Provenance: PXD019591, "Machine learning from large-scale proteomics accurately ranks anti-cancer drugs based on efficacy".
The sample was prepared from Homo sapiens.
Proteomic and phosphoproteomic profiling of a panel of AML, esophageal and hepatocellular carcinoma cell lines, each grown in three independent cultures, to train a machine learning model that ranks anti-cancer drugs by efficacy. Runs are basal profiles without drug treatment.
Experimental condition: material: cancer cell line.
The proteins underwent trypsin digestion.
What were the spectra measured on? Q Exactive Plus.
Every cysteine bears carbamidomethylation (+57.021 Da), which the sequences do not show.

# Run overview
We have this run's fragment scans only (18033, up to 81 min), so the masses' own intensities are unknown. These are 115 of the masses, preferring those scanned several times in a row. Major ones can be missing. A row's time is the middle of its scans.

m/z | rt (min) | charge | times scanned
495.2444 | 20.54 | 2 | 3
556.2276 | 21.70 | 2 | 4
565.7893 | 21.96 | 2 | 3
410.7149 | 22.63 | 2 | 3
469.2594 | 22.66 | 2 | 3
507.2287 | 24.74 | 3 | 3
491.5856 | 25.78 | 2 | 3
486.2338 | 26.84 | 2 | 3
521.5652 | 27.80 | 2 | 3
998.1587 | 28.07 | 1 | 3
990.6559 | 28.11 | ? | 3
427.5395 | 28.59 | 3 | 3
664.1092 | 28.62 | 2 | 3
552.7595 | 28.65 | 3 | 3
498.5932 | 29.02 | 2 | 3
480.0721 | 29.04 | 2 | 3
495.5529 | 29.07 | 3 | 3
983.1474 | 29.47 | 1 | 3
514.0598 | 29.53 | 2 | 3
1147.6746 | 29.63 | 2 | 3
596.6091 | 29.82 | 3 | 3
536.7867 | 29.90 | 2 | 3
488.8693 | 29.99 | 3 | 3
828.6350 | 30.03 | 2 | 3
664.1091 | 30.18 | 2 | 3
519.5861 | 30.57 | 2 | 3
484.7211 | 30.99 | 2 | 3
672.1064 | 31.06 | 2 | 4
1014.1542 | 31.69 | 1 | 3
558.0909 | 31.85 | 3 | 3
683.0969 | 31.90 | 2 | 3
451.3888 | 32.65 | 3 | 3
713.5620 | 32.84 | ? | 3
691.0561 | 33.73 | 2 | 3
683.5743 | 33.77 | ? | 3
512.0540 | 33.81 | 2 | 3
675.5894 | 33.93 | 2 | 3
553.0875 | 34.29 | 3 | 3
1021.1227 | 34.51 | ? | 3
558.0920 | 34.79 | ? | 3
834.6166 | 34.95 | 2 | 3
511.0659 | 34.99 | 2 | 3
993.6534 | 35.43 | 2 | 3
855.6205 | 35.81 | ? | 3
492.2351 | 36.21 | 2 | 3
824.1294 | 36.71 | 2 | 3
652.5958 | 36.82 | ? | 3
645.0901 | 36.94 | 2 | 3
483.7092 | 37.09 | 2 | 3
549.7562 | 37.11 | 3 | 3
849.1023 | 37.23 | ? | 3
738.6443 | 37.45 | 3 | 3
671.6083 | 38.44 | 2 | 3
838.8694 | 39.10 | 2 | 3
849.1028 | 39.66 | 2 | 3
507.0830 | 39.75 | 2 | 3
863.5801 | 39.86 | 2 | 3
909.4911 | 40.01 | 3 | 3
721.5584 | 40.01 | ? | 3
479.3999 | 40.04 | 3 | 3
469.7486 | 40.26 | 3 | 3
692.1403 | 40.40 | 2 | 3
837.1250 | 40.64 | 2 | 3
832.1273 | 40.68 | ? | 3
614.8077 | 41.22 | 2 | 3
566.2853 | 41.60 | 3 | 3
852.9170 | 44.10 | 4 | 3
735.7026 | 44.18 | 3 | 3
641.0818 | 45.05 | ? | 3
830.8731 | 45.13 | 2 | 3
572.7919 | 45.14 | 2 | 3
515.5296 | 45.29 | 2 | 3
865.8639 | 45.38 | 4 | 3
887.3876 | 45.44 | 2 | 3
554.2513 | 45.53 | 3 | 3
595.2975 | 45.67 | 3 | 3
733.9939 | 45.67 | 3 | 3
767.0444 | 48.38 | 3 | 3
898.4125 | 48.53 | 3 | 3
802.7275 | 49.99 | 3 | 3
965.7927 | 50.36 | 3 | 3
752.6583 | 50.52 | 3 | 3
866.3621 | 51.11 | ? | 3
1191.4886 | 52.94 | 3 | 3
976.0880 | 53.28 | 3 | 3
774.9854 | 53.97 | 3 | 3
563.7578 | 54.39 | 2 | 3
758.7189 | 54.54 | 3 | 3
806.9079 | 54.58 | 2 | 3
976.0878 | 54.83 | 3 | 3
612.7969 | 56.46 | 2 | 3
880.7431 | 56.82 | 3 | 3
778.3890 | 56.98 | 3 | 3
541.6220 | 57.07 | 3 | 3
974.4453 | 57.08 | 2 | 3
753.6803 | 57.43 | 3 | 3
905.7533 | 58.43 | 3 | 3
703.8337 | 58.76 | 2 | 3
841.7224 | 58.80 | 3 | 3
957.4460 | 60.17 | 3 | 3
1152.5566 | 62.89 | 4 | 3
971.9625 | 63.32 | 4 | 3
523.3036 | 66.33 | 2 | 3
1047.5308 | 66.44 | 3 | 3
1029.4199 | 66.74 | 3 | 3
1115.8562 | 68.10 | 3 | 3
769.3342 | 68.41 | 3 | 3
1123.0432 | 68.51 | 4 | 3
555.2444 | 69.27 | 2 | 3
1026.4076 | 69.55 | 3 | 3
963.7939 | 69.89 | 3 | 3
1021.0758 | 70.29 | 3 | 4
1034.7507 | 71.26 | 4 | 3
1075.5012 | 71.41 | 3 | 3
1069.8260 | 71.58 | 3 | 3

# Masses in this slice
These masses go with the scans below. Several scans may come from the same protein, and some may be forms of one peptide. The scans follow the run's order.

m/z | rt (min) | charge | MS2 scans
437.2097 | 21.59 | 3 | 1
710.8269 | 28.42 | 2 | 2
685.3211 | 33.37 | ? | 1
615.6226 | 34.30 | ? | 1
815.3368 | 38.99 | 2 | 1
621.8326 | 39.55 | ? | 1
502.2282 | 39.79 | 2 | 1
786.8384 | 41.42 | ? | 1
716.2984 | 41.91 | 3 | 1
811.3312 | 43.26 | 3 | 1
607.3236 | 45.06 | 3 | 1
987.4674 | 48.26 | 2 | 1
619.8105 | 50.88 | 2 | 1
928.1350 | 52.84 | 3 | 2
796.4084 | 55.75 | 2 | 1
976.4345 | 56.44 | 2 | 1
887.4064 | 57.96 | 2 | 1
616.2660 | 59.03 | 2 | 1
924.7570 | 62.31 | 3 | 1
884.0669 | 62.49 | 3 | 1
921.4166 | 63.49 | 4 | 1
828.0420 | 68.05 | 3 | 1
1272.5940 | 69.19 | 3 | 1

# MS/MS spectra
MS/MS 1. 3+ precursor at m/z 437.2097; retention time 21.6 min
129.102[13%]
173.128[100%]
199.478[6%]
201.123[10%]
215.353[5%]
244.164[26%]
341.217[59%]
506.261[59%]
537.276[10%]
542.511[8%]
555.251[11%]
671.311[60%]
Call: TVNSTRET[+79.9663]PPK (confidence 55%); or TVNS[+79.9663]TRETPPK (confidence 25%); or TVNST[+79.9663]RETPPK (confidence 10%)
Same sequence; the site is what is uncertain.
From: Heterochromatin protein 1-binding protein 3 (HP1BP3, Q5SSJ5)
Peak assignments under the best match: 244.164 is y2, 341.217 is y3, 555.251 is y9++, 201.123 is b2, 129.102 is y1-H2O, 506.261 is y9-H3PO4++, 173.128 is a2

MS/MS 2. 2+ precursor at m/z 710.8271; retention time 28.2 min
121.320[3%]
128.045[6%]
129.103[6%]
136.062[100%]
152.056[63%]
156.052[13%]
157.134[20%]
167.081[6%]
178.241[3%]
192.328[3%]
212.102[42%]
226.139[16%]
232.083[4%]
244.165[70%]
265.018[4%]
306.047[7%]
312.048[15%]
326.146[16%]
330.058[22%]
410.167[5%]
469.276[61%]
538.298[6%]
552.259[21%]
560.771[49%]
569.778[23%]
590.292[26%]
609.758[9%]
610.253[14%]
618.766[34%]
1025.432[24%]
Call: ALPNNTSSS[+79.9663]PQPK (confidence 75%); or ALPNNTS[+79.9663]SSPQPK (confidence 10%); or something unlisted (confidence 15%)
Same sequence; the site is what is uncertain.
From: Cellular tumor antigen p53 (TP53, P04637), if the peptide is right
Peak assignments under the best match: 244.165 is y2, 469.276 is y4, 1025.432 is y9, 618.766 is y11++, 129.103 is y1-H2O, 538.298 is y5-H3PO4, 569.778 is y11-H3PO4++, 609.758 is y11-H2O++, 610.253 is y11-NH3++, 157.134 is a2, 326.146 is int PNN

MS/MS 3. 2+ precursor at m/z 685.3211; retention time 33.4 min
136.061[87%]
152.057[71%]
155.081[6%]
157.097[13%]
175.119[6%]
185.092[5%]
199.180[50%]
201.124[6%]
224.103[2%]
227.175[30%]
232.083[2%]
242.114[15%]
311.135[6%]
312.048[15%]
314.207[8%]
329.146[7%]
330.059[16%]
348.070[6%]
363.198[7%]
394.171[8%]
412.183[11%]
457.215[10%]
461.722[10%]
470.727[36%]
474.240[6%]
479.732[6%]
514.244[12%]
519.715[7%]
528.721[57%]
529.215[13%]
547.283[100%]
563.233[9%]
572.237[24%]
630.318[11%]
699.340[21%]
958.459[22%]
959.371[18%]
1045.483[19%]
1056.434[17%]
Call: IISPGSST[+79.9663]PSSTR (confidence 85%); or IISPGSS[+79.9663]TPSSTR (confidence 5%); or IISPGS[+79.9663]STPSSTR (confidence 5%)
Same sequence; the site is what is uncertain.
From: Regulation of nuclear pre-mRNA domain-containing protein 2 (RPRD2, Q5VT52)
Peak assignments under the best match: 175.119 is y1, 363.198 is y3, 547.283 is y5, 1056.434 is y10, 528.721 is y10++, 572.237 is y11++, 227.175 is b2, 314.207 is b3, 630.318 is y6-H3PO4, 958.459 is y10-H3PO4, 479.732 is y10-H3PO4++, 519.715 is y10-H2O++, 1045.483 is y11-H3PO4, 563.233 is y11-H2O++, 199.180 is a2, 155.081 is int PG, 157.097 is int SP-CO, 185.092 is int SP, 201.124 is int IS, 224.103 is int SPG-H2O, 242.114 is int SPG, 329.146 is int SPGS

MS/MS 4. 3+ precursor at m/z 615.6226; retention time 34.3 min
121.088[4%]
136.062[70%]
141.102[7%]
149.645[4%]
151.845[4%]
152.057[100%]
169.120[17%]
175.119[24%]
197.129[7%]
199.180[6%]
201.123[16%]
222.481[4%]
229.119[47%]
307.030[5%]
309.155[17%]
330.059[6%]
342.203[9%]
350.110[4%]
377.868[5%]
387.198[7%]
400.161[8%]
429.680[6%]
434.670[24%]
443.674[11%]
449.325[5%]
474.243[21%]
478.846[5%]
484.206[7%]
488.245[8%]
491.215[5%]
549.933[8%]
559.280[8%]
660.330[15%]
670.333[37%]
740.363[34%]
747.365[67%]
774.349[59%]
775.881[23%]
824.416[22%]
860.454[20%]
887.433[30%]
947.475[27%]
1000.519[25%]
Call: VPAAS[+79.9663]PSAHSISTATPDR (confidence 99%)
From: Serine/threonine-protein kinase MARK1 (MARK1, Q9P0L2)
Peak assignments: 175.119 is y1, 387.198 is y3, 488.245 is y4, 559.280 is y5, 660.330 is y6, 747.365 is y7, 860.454 is y8, 947.475 is y9, 474.243 is y9++, 670.333 is y13++, 197.129 is b2, 740.363 is y15-H3PO4++, 775.881 is y16-H3PO4++, 824.416 is y17-H3PO4++, 887.433 is b10-H3PO4, 484.206 is b10-H2O++, 1000.519 is b11-H3PO4, 201.123 is int SI

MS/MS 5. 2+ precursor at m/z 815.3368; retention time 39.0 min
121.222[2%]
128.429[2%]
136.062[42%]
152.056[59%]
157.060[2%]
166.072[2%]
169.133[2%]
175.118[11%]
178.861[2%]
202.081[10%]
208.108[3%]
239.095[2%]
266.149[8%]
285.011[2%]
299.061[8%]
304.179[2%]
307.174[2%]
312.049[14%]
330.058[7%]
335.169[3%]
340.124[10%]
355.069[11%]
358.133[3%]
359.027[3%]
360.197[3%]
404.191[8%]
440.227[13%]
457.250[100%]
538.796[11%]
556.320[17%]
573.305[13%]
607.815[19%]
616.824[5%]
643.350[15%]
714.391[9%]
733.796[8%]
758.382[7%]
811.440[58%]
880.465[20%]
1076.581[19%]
Call: NSSS[+79.9663]PVS[+79.9663]PASVPGQR (confidence 70%); or NSS[+79.9663]SPVS[+79.9663]PASVPGQR (confidence 25%)
Same sequence; the site is what is uncertain.
From: Probable E3 ubiquitin-protein ligase IRF2BPL (IRF2BPL, Q9H1B7)
Peak assignments under the best match: 175.118 is y1, 360.197 is y3, 457.250 is y4, 556.320 is y5, 643.350 is y6, 714.391 is y7, 811.440 is y8, 202.081 is b2, 440.227 is y4-NH3, 880.465 is y9-H3PO4, 1076.581 is y11-H3PO4, 538.796 is y11-H3PO4++, 358.133 is b4-H3PO4

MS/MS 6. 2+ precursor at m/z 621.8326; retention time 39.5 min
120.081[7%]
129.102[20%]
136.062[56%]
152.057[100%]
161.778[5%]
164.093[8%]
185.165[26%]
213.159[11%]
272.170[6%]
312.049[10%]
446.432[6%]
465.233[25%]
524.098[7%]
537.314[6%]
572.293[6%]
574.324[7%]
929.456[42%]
Call: VLTPEEQLADK (confidence 90%)
From: Eukaryotic translation initiation factor 3 subunit J (EIF3J, O75822)
Peak assignments: 574.324 is y5, 929.456 is y8, 465.233 is y8++, 572.293 is y10++, 213.159 is b2, 129.102 is y1-H2O, 185.165 is a2

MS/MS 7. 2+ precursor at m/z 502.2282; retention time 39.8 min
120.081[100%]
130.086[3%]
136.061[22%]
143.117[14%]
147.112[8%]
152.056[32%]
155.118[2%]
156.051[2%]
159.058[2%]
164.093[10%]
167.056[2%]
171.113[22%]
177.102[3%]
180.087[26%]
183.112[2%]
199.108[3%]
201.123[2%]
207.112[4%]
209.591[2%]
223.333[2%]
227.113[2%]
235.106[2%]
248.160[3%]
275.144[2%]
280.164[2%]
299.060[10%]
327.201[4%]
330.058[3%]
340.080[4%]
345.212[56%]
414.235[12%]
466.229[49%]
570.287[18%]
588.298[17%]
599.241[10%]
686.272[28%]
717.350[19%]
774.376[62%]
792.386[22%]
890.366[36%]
Call: LGFSSS[+79.9663]PTK (confidence 95%)
From: Protein AHNAK2 (AHNAK2, Q8IVF2)
Peak assignments: 147.112 is y1, 248.160 is y2, 345.212 is y3, 599.241 is y5, 686.272 is y6, 890.366 is y8, 171.113 is b2, 130.086 is y1-NH3, 327.201 is y3-H2O, 414.235 is y4-H3PO4, 588.298 is y6-H3PO4, 792.386 is y8-H3PO4, 143.117 is a2, 199.108 is int PT, 207.112 is int FS-CO, 235.106 is int FS, 120.081 is Imm-F

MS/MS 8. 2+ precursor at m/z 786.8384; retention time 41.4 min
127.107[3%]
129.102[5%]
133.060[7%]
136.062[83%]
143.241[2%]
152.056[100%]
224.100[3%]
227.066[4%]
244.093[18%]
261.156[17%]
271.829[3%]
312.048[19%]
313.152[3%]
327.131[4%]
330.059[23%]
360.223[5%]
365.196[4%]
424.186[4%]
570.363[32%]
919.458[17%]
Call: DQTAS[+79.9663]APAT[+79.9663]PLVNK (confidence 45%); or DQT[+79.9663]ASAPAT[+79.9663]PLVNK (confidence 40%)
Same sequence; the site is what is uncertain.
From: Cordon-bleu protein-like 1 (COBLL1, Q53SF7)
Peak assignments under the best match: 261.156 is y2, 360.223 is y3, 570.363 is y5, 919.458 is y8, 244.093 is b2, 129.102 is y1-H2O, 227.066 is b2-NH3, 327.131 is b3-H2O

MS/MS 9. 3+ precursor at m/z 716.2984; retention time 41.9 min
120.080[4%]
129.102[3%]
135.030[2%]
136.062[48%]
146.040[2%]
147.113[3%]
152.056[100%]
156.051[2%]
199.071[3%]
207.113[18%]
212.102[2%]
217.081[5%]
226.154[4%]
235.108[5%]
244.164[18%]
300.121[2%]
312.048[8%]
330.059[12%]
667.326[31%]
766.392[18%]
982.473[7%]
Call: SFNYS[+79.9663]PNSSTSEVSSTSASK (confidence 55%); or SFNYSPNS[+79.9663]STSEVSSTSASK (confidence 10%); or SFNY[+79.9663]SPNSSTSEVSSTSASK (confidence 10%); or SFNYSPNSS[+79.9663]TSEVSSTSASK (confidence 10%); or something unlisted (confidence 15%)
Same sequence; the site is what is uncertain.
From: Regulation of nuclear pre-mRNA domain-containing protein 2 (RPRD2, Q5VT52)
Peak assignments under the best match: 147.113 is y1, 667.326 is y7, 766.392 is y8, 982.473 is y10, 235.108 is b2, 129.102 is y1-H2O, 207.113 is a2, 120.080 is Imm-F

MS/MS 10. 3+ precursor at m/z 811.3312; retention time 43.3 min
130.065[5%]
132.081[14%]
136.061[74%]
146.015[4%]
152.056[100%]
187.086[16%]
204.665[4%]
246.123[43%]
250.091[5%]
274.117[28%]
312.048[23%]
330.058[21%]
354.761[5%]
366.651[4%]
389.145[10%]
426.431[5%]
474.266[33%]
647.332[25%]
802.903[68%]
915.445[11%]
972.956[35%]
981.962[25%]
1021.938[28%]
Call: SWDSSS[+79.9663]PVDRPEPEAAS[+79.9663]PTTR (confidence 60%); or SWDS[+79.9663]SSPVDRPEPEAAS[+79.9663]PTTR (confidence 20%); or SWDSS[+79.9663]SPVDRPEPEAAS[+79.9663]PTTR (confidence 10%)
Same sequence; the site is what is uncertain.
From: Zinc finger C3HC-type protein 1 (ZC3HC1, Q86WB0)
Peak assignments under the best match: 474.266 is y4, 274.117 is b2, 389.145 is b3, 647.332 is y12-H3PO4++, 802.903 is y15-H3PO4++, 246.123 is a2

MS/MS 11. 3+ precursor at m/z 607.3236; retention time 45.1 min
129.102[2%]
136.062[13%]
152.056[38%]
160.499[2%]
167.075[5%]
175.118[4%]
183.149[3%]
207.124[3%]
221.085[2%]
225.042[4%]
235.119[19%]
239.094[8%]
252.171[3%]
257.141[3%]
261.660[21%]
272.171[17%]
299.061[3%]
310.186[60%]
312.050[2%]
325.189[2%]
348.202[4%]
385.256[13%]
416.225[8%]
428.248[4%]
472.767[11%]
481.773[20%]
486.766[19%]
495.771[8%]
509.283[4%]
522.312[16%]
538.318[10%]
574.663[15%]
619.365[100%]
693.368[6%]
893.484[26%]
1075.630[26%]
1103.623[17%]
Call: ASTRPPTLS[+79.9663]PIPHIPR (confidence 85%); or ASTRPPT[+79.9663]LSPIPHIPR (confidence 15%)
Same sequence; the site is what is uncertain.
From: Retinoblastoma-associated protein (RB1, P06400)
Peak assignments under the best match: 175.118 is y1, 272.171 is y2, 385.256 is y3, 522.312 is y4, 261.660 is y4++, 619.365 is y5, 310.186 is y5++, 416.225 is b4, 257.141 is b5++, 693.368 is b7-H2O, 893.484 is b9-H3PO4, 495.771 is b10-H3PO4++, 1103.623 is b11-H3PO4, 574.663 is precursor-H3PO4+++, 207.124 is int PH-CO, 235.119 is int PH, 348.202 is int IPH

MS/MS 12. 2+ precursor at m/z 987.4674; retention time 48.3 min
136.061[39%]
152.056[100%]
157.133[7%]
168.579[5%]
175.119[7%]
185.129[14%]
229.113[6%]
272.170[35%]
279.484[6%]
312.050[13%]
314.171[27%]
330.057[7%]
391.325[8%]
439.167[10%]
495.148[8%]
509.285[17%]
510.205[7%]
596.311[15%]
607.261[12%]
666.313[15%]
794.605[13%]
Call: ALEVAGPDGQASAISPAS[+79.9663]PR (confidence 90%)
From: Break repair meiotic recombinase recruitment factor 1 (BRME1, Q0VDD7)
Peak assignments: 175.119 is y1, 272.170 is y2, 439.167 is y3, 510.205 is y4, 607.261 is y5, 185.129 is b2, 314.171 is b3, 509.285 is y5-H3PO4, 596.311 is y6-H3PO4, 157.133 is a2

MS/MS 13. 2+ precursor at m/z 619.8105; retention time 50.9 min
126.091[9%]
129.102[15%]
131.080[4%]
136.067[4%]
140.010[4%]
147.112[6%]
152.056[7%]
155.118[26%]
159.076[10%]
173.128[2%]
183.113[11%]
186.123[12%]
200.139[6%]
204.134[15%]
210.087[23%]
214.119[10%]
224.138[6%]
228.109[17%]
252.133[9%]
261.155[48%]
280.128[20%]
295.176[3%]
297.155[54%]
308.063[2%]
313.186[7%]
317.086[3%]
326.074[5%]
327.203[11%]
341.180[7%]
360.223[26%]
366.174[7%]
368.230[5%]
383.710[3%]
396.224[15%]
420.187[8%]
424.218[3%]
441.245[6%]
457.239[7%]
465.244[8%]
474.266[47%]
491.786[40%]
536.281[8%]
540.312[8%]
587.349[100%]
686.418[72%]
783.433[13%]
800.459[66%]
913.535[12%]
Call: ASS[+79.9663]LNVLNVGGK (confidence 95%)
From: Isoform J of Kinesin light chain 1 (KLC1, Q07866-4) (or a close relative)
Peak assignments: 147.112 is y1, 204.134 is y2, 261.155 is y3, 360.223 is y4, 474.266 is y5, 587.349 is y6, 686.418 is y7, 800.459 is y8, 913.535 is y9, 159.076 is b2, 326.074 is b3, 129.102 is y1-H2O, 186.123 is y2-H2O, 457.239 is y5-NH3, 783.433 is y8-NH3, 491.786 is y10-H3PO4++, 308.063 is b3-H2O, 341.180 is b4-H3PO4, 131.080 is a2, 214.119 is int NV, 327.203 is int LNV, 441.245 is int NVLN

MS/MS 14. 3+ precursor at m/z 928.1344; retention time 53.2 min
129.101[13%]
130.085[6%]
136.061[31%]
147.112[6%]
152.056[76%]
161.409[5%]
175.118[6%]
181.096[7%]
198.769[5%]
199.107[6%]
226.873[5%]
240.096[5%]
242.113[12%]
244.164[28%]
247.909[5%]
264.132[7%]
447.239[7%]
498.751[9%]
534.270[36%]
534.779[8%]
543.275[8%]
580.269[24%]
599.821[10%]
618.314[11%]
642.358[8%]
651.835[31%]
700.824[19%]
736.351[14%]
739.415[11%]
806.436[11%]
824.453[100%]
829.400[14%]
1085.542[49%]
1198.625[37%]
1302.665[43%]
Call: KADTTTPTPTAILAPGSPAS[+79.9663]PPGSLEPK (confidence 85%); or something unlisted (confidence 15%)
From: Bromodomain-containing protein 2 (BRD2, P25440)
Peak assignments: 147.112 is y1, 244.164 is y2, 824.453 is y8, 580.269 is y11++, 700.824 is y14++, 1085.542 is b11, 543.275 is b11++, 1198.625 is b12, 599.821 is b12++, 129.101 is y1-H2O, 130.085 is y1-NH3, 806.436 is y8-H2O, 447.239 is y9-H3PO4++, 1302.665 is y14-H3PO4, 651.835 is y14-H3PO4++, 498.751 is b10-H2O++, 534.270 is b11-H2O++, 181.096 is int TP-H2O, 199.107 is int TP, 242.113 is int PGS

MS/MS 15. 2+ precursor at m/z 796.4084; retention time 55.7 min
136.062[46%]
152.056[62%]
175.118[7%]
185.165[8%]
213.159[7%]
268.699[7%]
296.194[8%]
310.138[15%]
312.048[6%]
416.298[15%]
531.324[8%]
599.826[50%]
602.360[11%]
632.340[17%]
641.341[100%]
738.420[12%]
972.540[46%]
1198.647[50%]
Call: VLT[+79.9663]PEEQLADKLR (confidence 99%)
From: Eukaryotic translation initiation factor 3 subunit J (EIF3J, O75822)
Peak assignments: 175.118 is y1, 416.298 is y3, 531.324 is y4, 602.360 is y5, 972.540 is y8, 1198.647 is y10, 599.826 is y10++, 213.159 is b2, 641.341 is y11-H3PO4++, 296.194 is b3-H3PO4, 185.165 is a2

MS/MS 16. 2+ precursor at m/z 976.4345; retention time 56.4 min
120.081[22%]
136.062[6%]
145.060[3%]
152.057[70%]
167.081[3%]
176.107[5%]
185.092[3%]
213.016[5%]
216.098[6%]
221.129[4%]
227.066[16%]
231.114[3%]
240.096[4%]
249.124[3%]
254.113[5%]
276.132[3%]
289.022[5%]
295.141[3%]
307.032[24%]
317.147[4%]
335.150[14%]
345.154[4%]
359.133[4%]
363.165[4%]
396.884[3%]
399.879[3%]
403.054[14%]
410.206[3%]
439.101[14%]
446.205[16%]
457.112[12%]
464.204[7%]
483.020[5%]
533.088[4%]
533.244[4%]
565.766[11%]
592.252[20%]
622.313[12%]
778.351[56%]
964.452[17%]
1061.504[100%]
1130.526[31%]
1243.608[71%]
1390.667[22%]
Call: FTSGAFLS[+79.9663]PSVSVQECR (confidence 99%)
From: Nuclear pore complex protein Nup98-Nup96 (NUP98, P52948)
Peak assignments: 335.150 is y2, 592.252 is y4, 778.351 is y6, 964.452 is y8, 1061.504 is y9, 249.124 is b2, 1130.526 is y10-H3PO4, 565.766 is y10-H3PO4++, 1243.608 is y11-H3PO4, 622.313 is y11-H3PO4++, 231.114 is b2-H2O, 446.205 is b5-H2O, 221.129 is a2, 145.060 is int SG, 167.081 is int PS-H2O, 185.092 is int PS, 216.098 is int SGA, 317.147 is int TSGA, 363.165 is int SGAF, 120.081 is Imm-F

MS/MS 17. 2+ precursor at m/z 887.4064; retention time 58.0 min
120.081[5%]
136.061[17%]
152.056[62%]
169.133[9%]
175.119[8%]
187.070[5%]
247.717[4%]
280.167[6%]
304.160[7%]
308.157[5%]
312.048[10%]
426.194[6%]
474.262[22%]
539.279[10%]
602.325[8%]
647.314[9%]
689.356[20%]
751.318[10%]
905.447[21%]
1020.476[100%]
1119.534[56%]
Call: VGTEGLVDS[+79.9663]FSQGLER (confidence 98%)
From: Serine/threonine-protein phosphatase 6 regulatory subunit 2 (PPP6R2, O75170)
Peak assignments: 175.119 is y1, 304.160 is y2, 474.262 is y4, 602.325 is y5, 689.356 is y6, 905.447 is y8-H3PO4, 1020.476 is y9-H3PO4, 1119.534 is y10-H3PO4, 426.194 is b5-H2O, 539.279 is b6-H2O, 187.070 is int EG, 120.081 is Imm-F

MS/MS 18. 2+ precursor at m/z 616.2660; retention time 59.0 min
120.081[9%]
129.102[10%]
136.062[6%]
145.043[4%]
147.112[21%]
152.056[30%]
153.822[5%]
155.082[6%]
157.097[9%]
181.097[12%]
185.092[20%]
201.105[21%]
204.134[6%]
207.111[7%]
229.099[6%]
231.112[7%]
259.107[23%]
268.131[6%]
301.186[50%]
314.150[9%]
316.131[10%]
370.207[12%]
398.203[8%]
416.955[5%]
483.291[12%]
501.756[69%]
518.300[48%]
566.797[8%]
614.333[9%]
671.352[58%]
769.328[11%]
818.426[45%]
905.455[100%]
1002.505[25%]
Call: MPSFGMLS[+79.9663]PGK (confidence 99%)
From: Protein AHNAK2 (AHNAK2, Q8IVF2)
Peak assignments: 147.112 is y1, 204.134 is y2, 301.186 is y3, 769.328 is y7, 229.099 is b2, 316.131 is b3, 129.102 is y1-H2O, 370.207 is y4-H3PO4, 483.291 is y5-H3PO4, 614.333 is y6-H3PO4, 671.352 is y7-H3PO4, 818.426 is y8-H3PO4, 905.455 is y9-H3PO4, 1002.505 is y10-H3PO4, 501.756 is y10-H3PO4++, 201.105 is a2, 155.082 is int PG, 157.097 is int PS-CO, 185.092 is int PS, 120.081 is Imm-F

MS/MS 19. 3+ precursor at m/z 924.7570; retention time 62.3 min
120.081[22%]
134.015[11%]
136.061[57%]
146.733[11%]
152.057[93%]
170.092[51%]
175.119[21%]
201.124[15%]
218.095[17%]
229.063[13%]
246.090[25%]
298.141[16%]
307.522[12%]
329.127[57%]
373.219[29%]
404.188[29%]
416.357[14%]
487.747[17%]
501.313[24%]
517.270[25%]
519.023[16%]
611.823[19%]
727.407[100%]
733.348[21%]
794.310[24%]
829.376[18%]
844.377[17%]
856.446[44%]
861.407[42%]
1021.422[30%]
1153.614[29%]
Call: NMTVEQLLTGS[+79.9663]PTS[+79.9663]PTVEPEKPTR (confidence 55%); or NMT[+79.9663]VEQLLTGSPTS[+79.9663]PTVEPEKPTR (confidence 10%); or NMTVEQLLTGSPT[+79.9663]S[+79.9663]PTVEPEKPTR (confidence 10%); or NMTVEQLLT[+79.9663]GSPTS[+79.9663]PTVEPEKPTR (confidence 5%); or something unlisted (confidence 20%)
Same sequence; the site is what is uncertain.
From: (E3-independent) E2 ubiquitin-conjugating enzyme (UBE2O, Q9C0C9)
Peak assignments under the best match: 175.119 is y1, 373.219 is y3, 501.313 is y4, 727.407 is y6, 856.446 is y7, 1153.614 is y10, 246.090 is b2, 611.823 is y11-H3PO4++, 229.063 is b2-NH3, 329.127 is b3-H2O, 218.095 is a2, 201.124 is int TV

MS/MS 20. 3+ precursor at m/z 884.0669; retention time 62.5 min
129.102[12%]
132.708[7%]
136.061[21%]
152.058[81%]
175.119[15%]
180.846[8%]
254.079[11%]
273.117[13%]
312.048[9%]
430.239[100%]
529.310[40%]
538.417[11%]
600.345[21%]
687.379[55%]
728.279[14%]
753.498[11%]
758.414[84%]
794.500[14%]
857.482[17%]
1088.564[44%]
Call: DSS[+79.9663]LTEMSVSSISSAGSSVASAVPSAR (confidence 15%); or DS[+79.9663]SLTEMSVSSISSAGSSVASAVPSAR (confidence 15%); or DSSLTEMS[+79.9663]VSSISSAGSSVASAVPSAR (confidence 10%); or DSSLTEMSVSSIS[+79.9663]SAGSSVASAVPSAR (confidence 10%); or something unlisted (confidence 50%)
Same sequence; the site is what is uncertain.
From: Serine/threonine-protein kinase MARK1 (MARK1, Q9P0L2), if the peptide is right
Peak assignments under the best match: 175.119 is y1, 430.239 is y4, 529.310 is y5, 600.345 is y6, 687.379 is y7, 758.414 is y8, 857.482 is y9, 1088.564 is y12

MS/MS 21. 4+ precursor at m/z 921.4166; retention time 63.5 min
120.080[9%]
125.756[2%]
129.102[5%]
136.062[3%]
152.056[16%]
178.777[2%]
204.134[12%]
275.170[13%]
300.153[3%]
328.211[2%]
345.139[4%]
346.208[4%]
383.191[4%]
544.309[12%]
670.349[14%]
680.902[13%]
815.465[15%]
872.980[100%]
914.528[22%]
Call: EGITGPPADSSKPIGPDDAIDALSSDFTCGS[+79.9663]PTAAGK (confidence 55%); or something unlisted (confidence 45%)
From: Calpastatin (CAST, P20810), if the peptide is right
Peak assignments: 204.134 is y2, 275.170 is y3, 346.208 is y4, 544.309 is y6, 300.153 is b3, 129.102 is y1-H2O, 670.349 is y8-H3PO4, 383.191 is b4-H2O, 120.080 is Imm-F

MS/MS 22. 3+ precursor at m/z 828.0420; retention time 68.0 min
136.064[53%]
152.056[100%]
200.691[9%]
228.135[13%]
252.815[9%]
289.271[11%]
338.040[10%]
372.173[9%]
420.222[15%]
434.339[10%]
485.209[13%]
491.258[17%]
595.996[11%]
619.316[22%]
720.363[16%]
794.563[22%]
Call: AGVLEELGPWGDS[+79.9663]LEETGAATGSR (confidence 60%); or something unlisted (confidence 40%)
From: Protein AHNAK2 (AHNAK2, Q8IVF2), if the peptide is right
Peak assignments: 420.222 is y4, 491.258 is y5, 619.316 is y7, 720.363 is y8, 228.135 is b3

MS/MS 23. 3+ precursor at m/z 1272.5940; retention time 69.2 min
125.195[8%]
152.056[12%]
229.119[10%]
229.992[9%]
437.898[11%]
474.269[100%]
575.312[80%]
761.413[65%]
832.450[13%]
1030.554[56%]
Call: DISAQEGASPASLMAMGTTSPQLSLSSS[+79.9663]PTASVTPTTR (confidence 35%); or DISAQEGASPASLMAMGTTSPQLSLS[+79.9663]SSPTASVTPTTR (confidence 10%); or DISAQEGASPASLMAMGTTSPQLSLSS[+79.9663]SPTASVTPTTR (confidence 5%); or something unlisted (confidence 50%)
Same sequence; the site is what is uncertain.
From: Cytospin-A (SPECC1L, Q69YQ0), if the peptide is right
Peak assignments under the best match: 474.269 is y4, 575.312 is y5, 761.413 is y7, 832.450 is y8, 1030.554 is y10, 229.119 is b2

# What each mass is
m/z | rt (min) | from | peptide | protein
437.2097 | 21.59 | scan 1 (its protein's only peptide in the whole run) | TVNSTRET[+79.9663]PPK (site uncertain) | HP1BP3 (rests on one peptide)
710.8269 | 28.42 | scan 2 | ALPNNTSSS[+79.9663]PQPK (uncertain) | TP53, if the peptide is right
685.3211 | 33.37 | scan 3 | IISPGSST[+79.9663]PSSTR (site uncertain) | RPRD2
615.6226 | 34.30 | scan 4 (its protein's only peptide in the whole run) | VPAAS[+79.9663]PSAHSISTATPDR | MARK1 (rests on one peptide)
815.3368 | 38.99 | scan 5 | NSSS[+79.9663]PVS[+79.9663]PASVPGQR (site uncertain) | IRF2BPL
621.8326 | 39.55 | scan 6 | VLTPEEQLADK | EIF3J
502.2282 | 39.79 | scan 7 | LGFSSS[+79.9663]PTK | AHNAK2
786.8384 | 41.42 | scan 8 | DQTAS[+79.9663]APAT[+79.9663]PLVNK (site uncertain) | COBLL1
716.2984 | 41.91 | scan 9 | SFNYS[+79.9663]PNSSTSEVSSTSASK (site uncertain) | RPRD2
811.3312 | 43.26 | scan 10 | SWDSSS[+79.9663]PVDRPEPEAAS[+79.9663]PTTR (site uncertain) | ZC3HC1
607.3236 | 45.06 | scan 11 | ASTRPPTLS[+79.9663]PIPHIPR (site uncertain) | RB1
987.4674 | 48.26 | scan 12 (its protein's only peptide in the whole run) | ALEVAGPDGQASAISPAS[+79.9663]PR | BRME1 (rests on one peptide)
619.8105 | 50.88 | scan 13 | ASS[+79.9663]LNVLNVGGK | KLC1 (or a close relative)
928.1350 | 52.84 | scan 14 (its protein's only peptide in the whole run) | KADTTTPTPTAILAPGSPAS[+79.9663]PPGSLEPK | BRD2 (rests on one peptide)
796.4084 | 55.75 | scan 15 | VLT[+79.9663]PEEQLADKLR | EIF3J
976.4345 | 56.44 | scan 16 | FTSGAFLS[+79.9663]PSVSVQECR | NUP98
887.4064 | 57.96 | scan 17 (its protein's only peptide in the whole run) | VGTEGLVDS[+79.9663]FSQGLER | PPP6R2 (rests on one peptide)
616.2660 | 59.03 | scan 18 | MPSFGMLS[+79.9663]PGK | AHNAK2
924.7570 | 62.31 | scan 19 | NMTVEQLLTGS[+79.9663]PTS[+79.9663]PTVEPEKPTR (site uncertain) | UBE2O
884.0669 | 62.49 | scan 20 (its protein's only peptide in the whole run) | DSS[+79.9663]LTEMSVSSISSAGSSVASAVPSAR (only a guess) | MARK1, if the peptide is right (rests on one peptide)
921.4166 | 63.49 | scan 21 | EGITGPPADSSKPIGPDDAIDALSSDFTCGS[+79.9663]PTAAGK (uncertain) | CAST, if the peptide is right
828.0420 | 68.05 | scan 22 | AGVLEELGPWGDS[+79.9663]LEETGAATGSR (uncertain) | AHNAK2, if the peptide is right
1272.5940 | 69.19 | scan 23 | DISAQEGASPASLMAMGTTSPQLSLSSS[+79.9663]PTASVTPTTR (only a guess) | SPECC1L, if the peptide is right

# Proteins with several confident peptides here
- Scans 3 and 9: 2 peptides of Regulation of nuclear pre-mRNA domain-containing protein 2 (RPRD2, Q5VT52). These scans cover residues 589-608 and 756-768 of its 1461 residues.
- Scans 6 and 15: 2 peptides of Eukaryotic translation initiation factor 3 subunit J (EIF3J, O75822). These scans cover residues 107-119 of its 258 residues.
- Scans 7 and 18: 2 peptides of Protein AHNAK2 (AHNAK2, Q8IVF2). These scans cover residues 4470-4480 and 5702-5710 of its 5795 residues. Scan 22 may belong here too.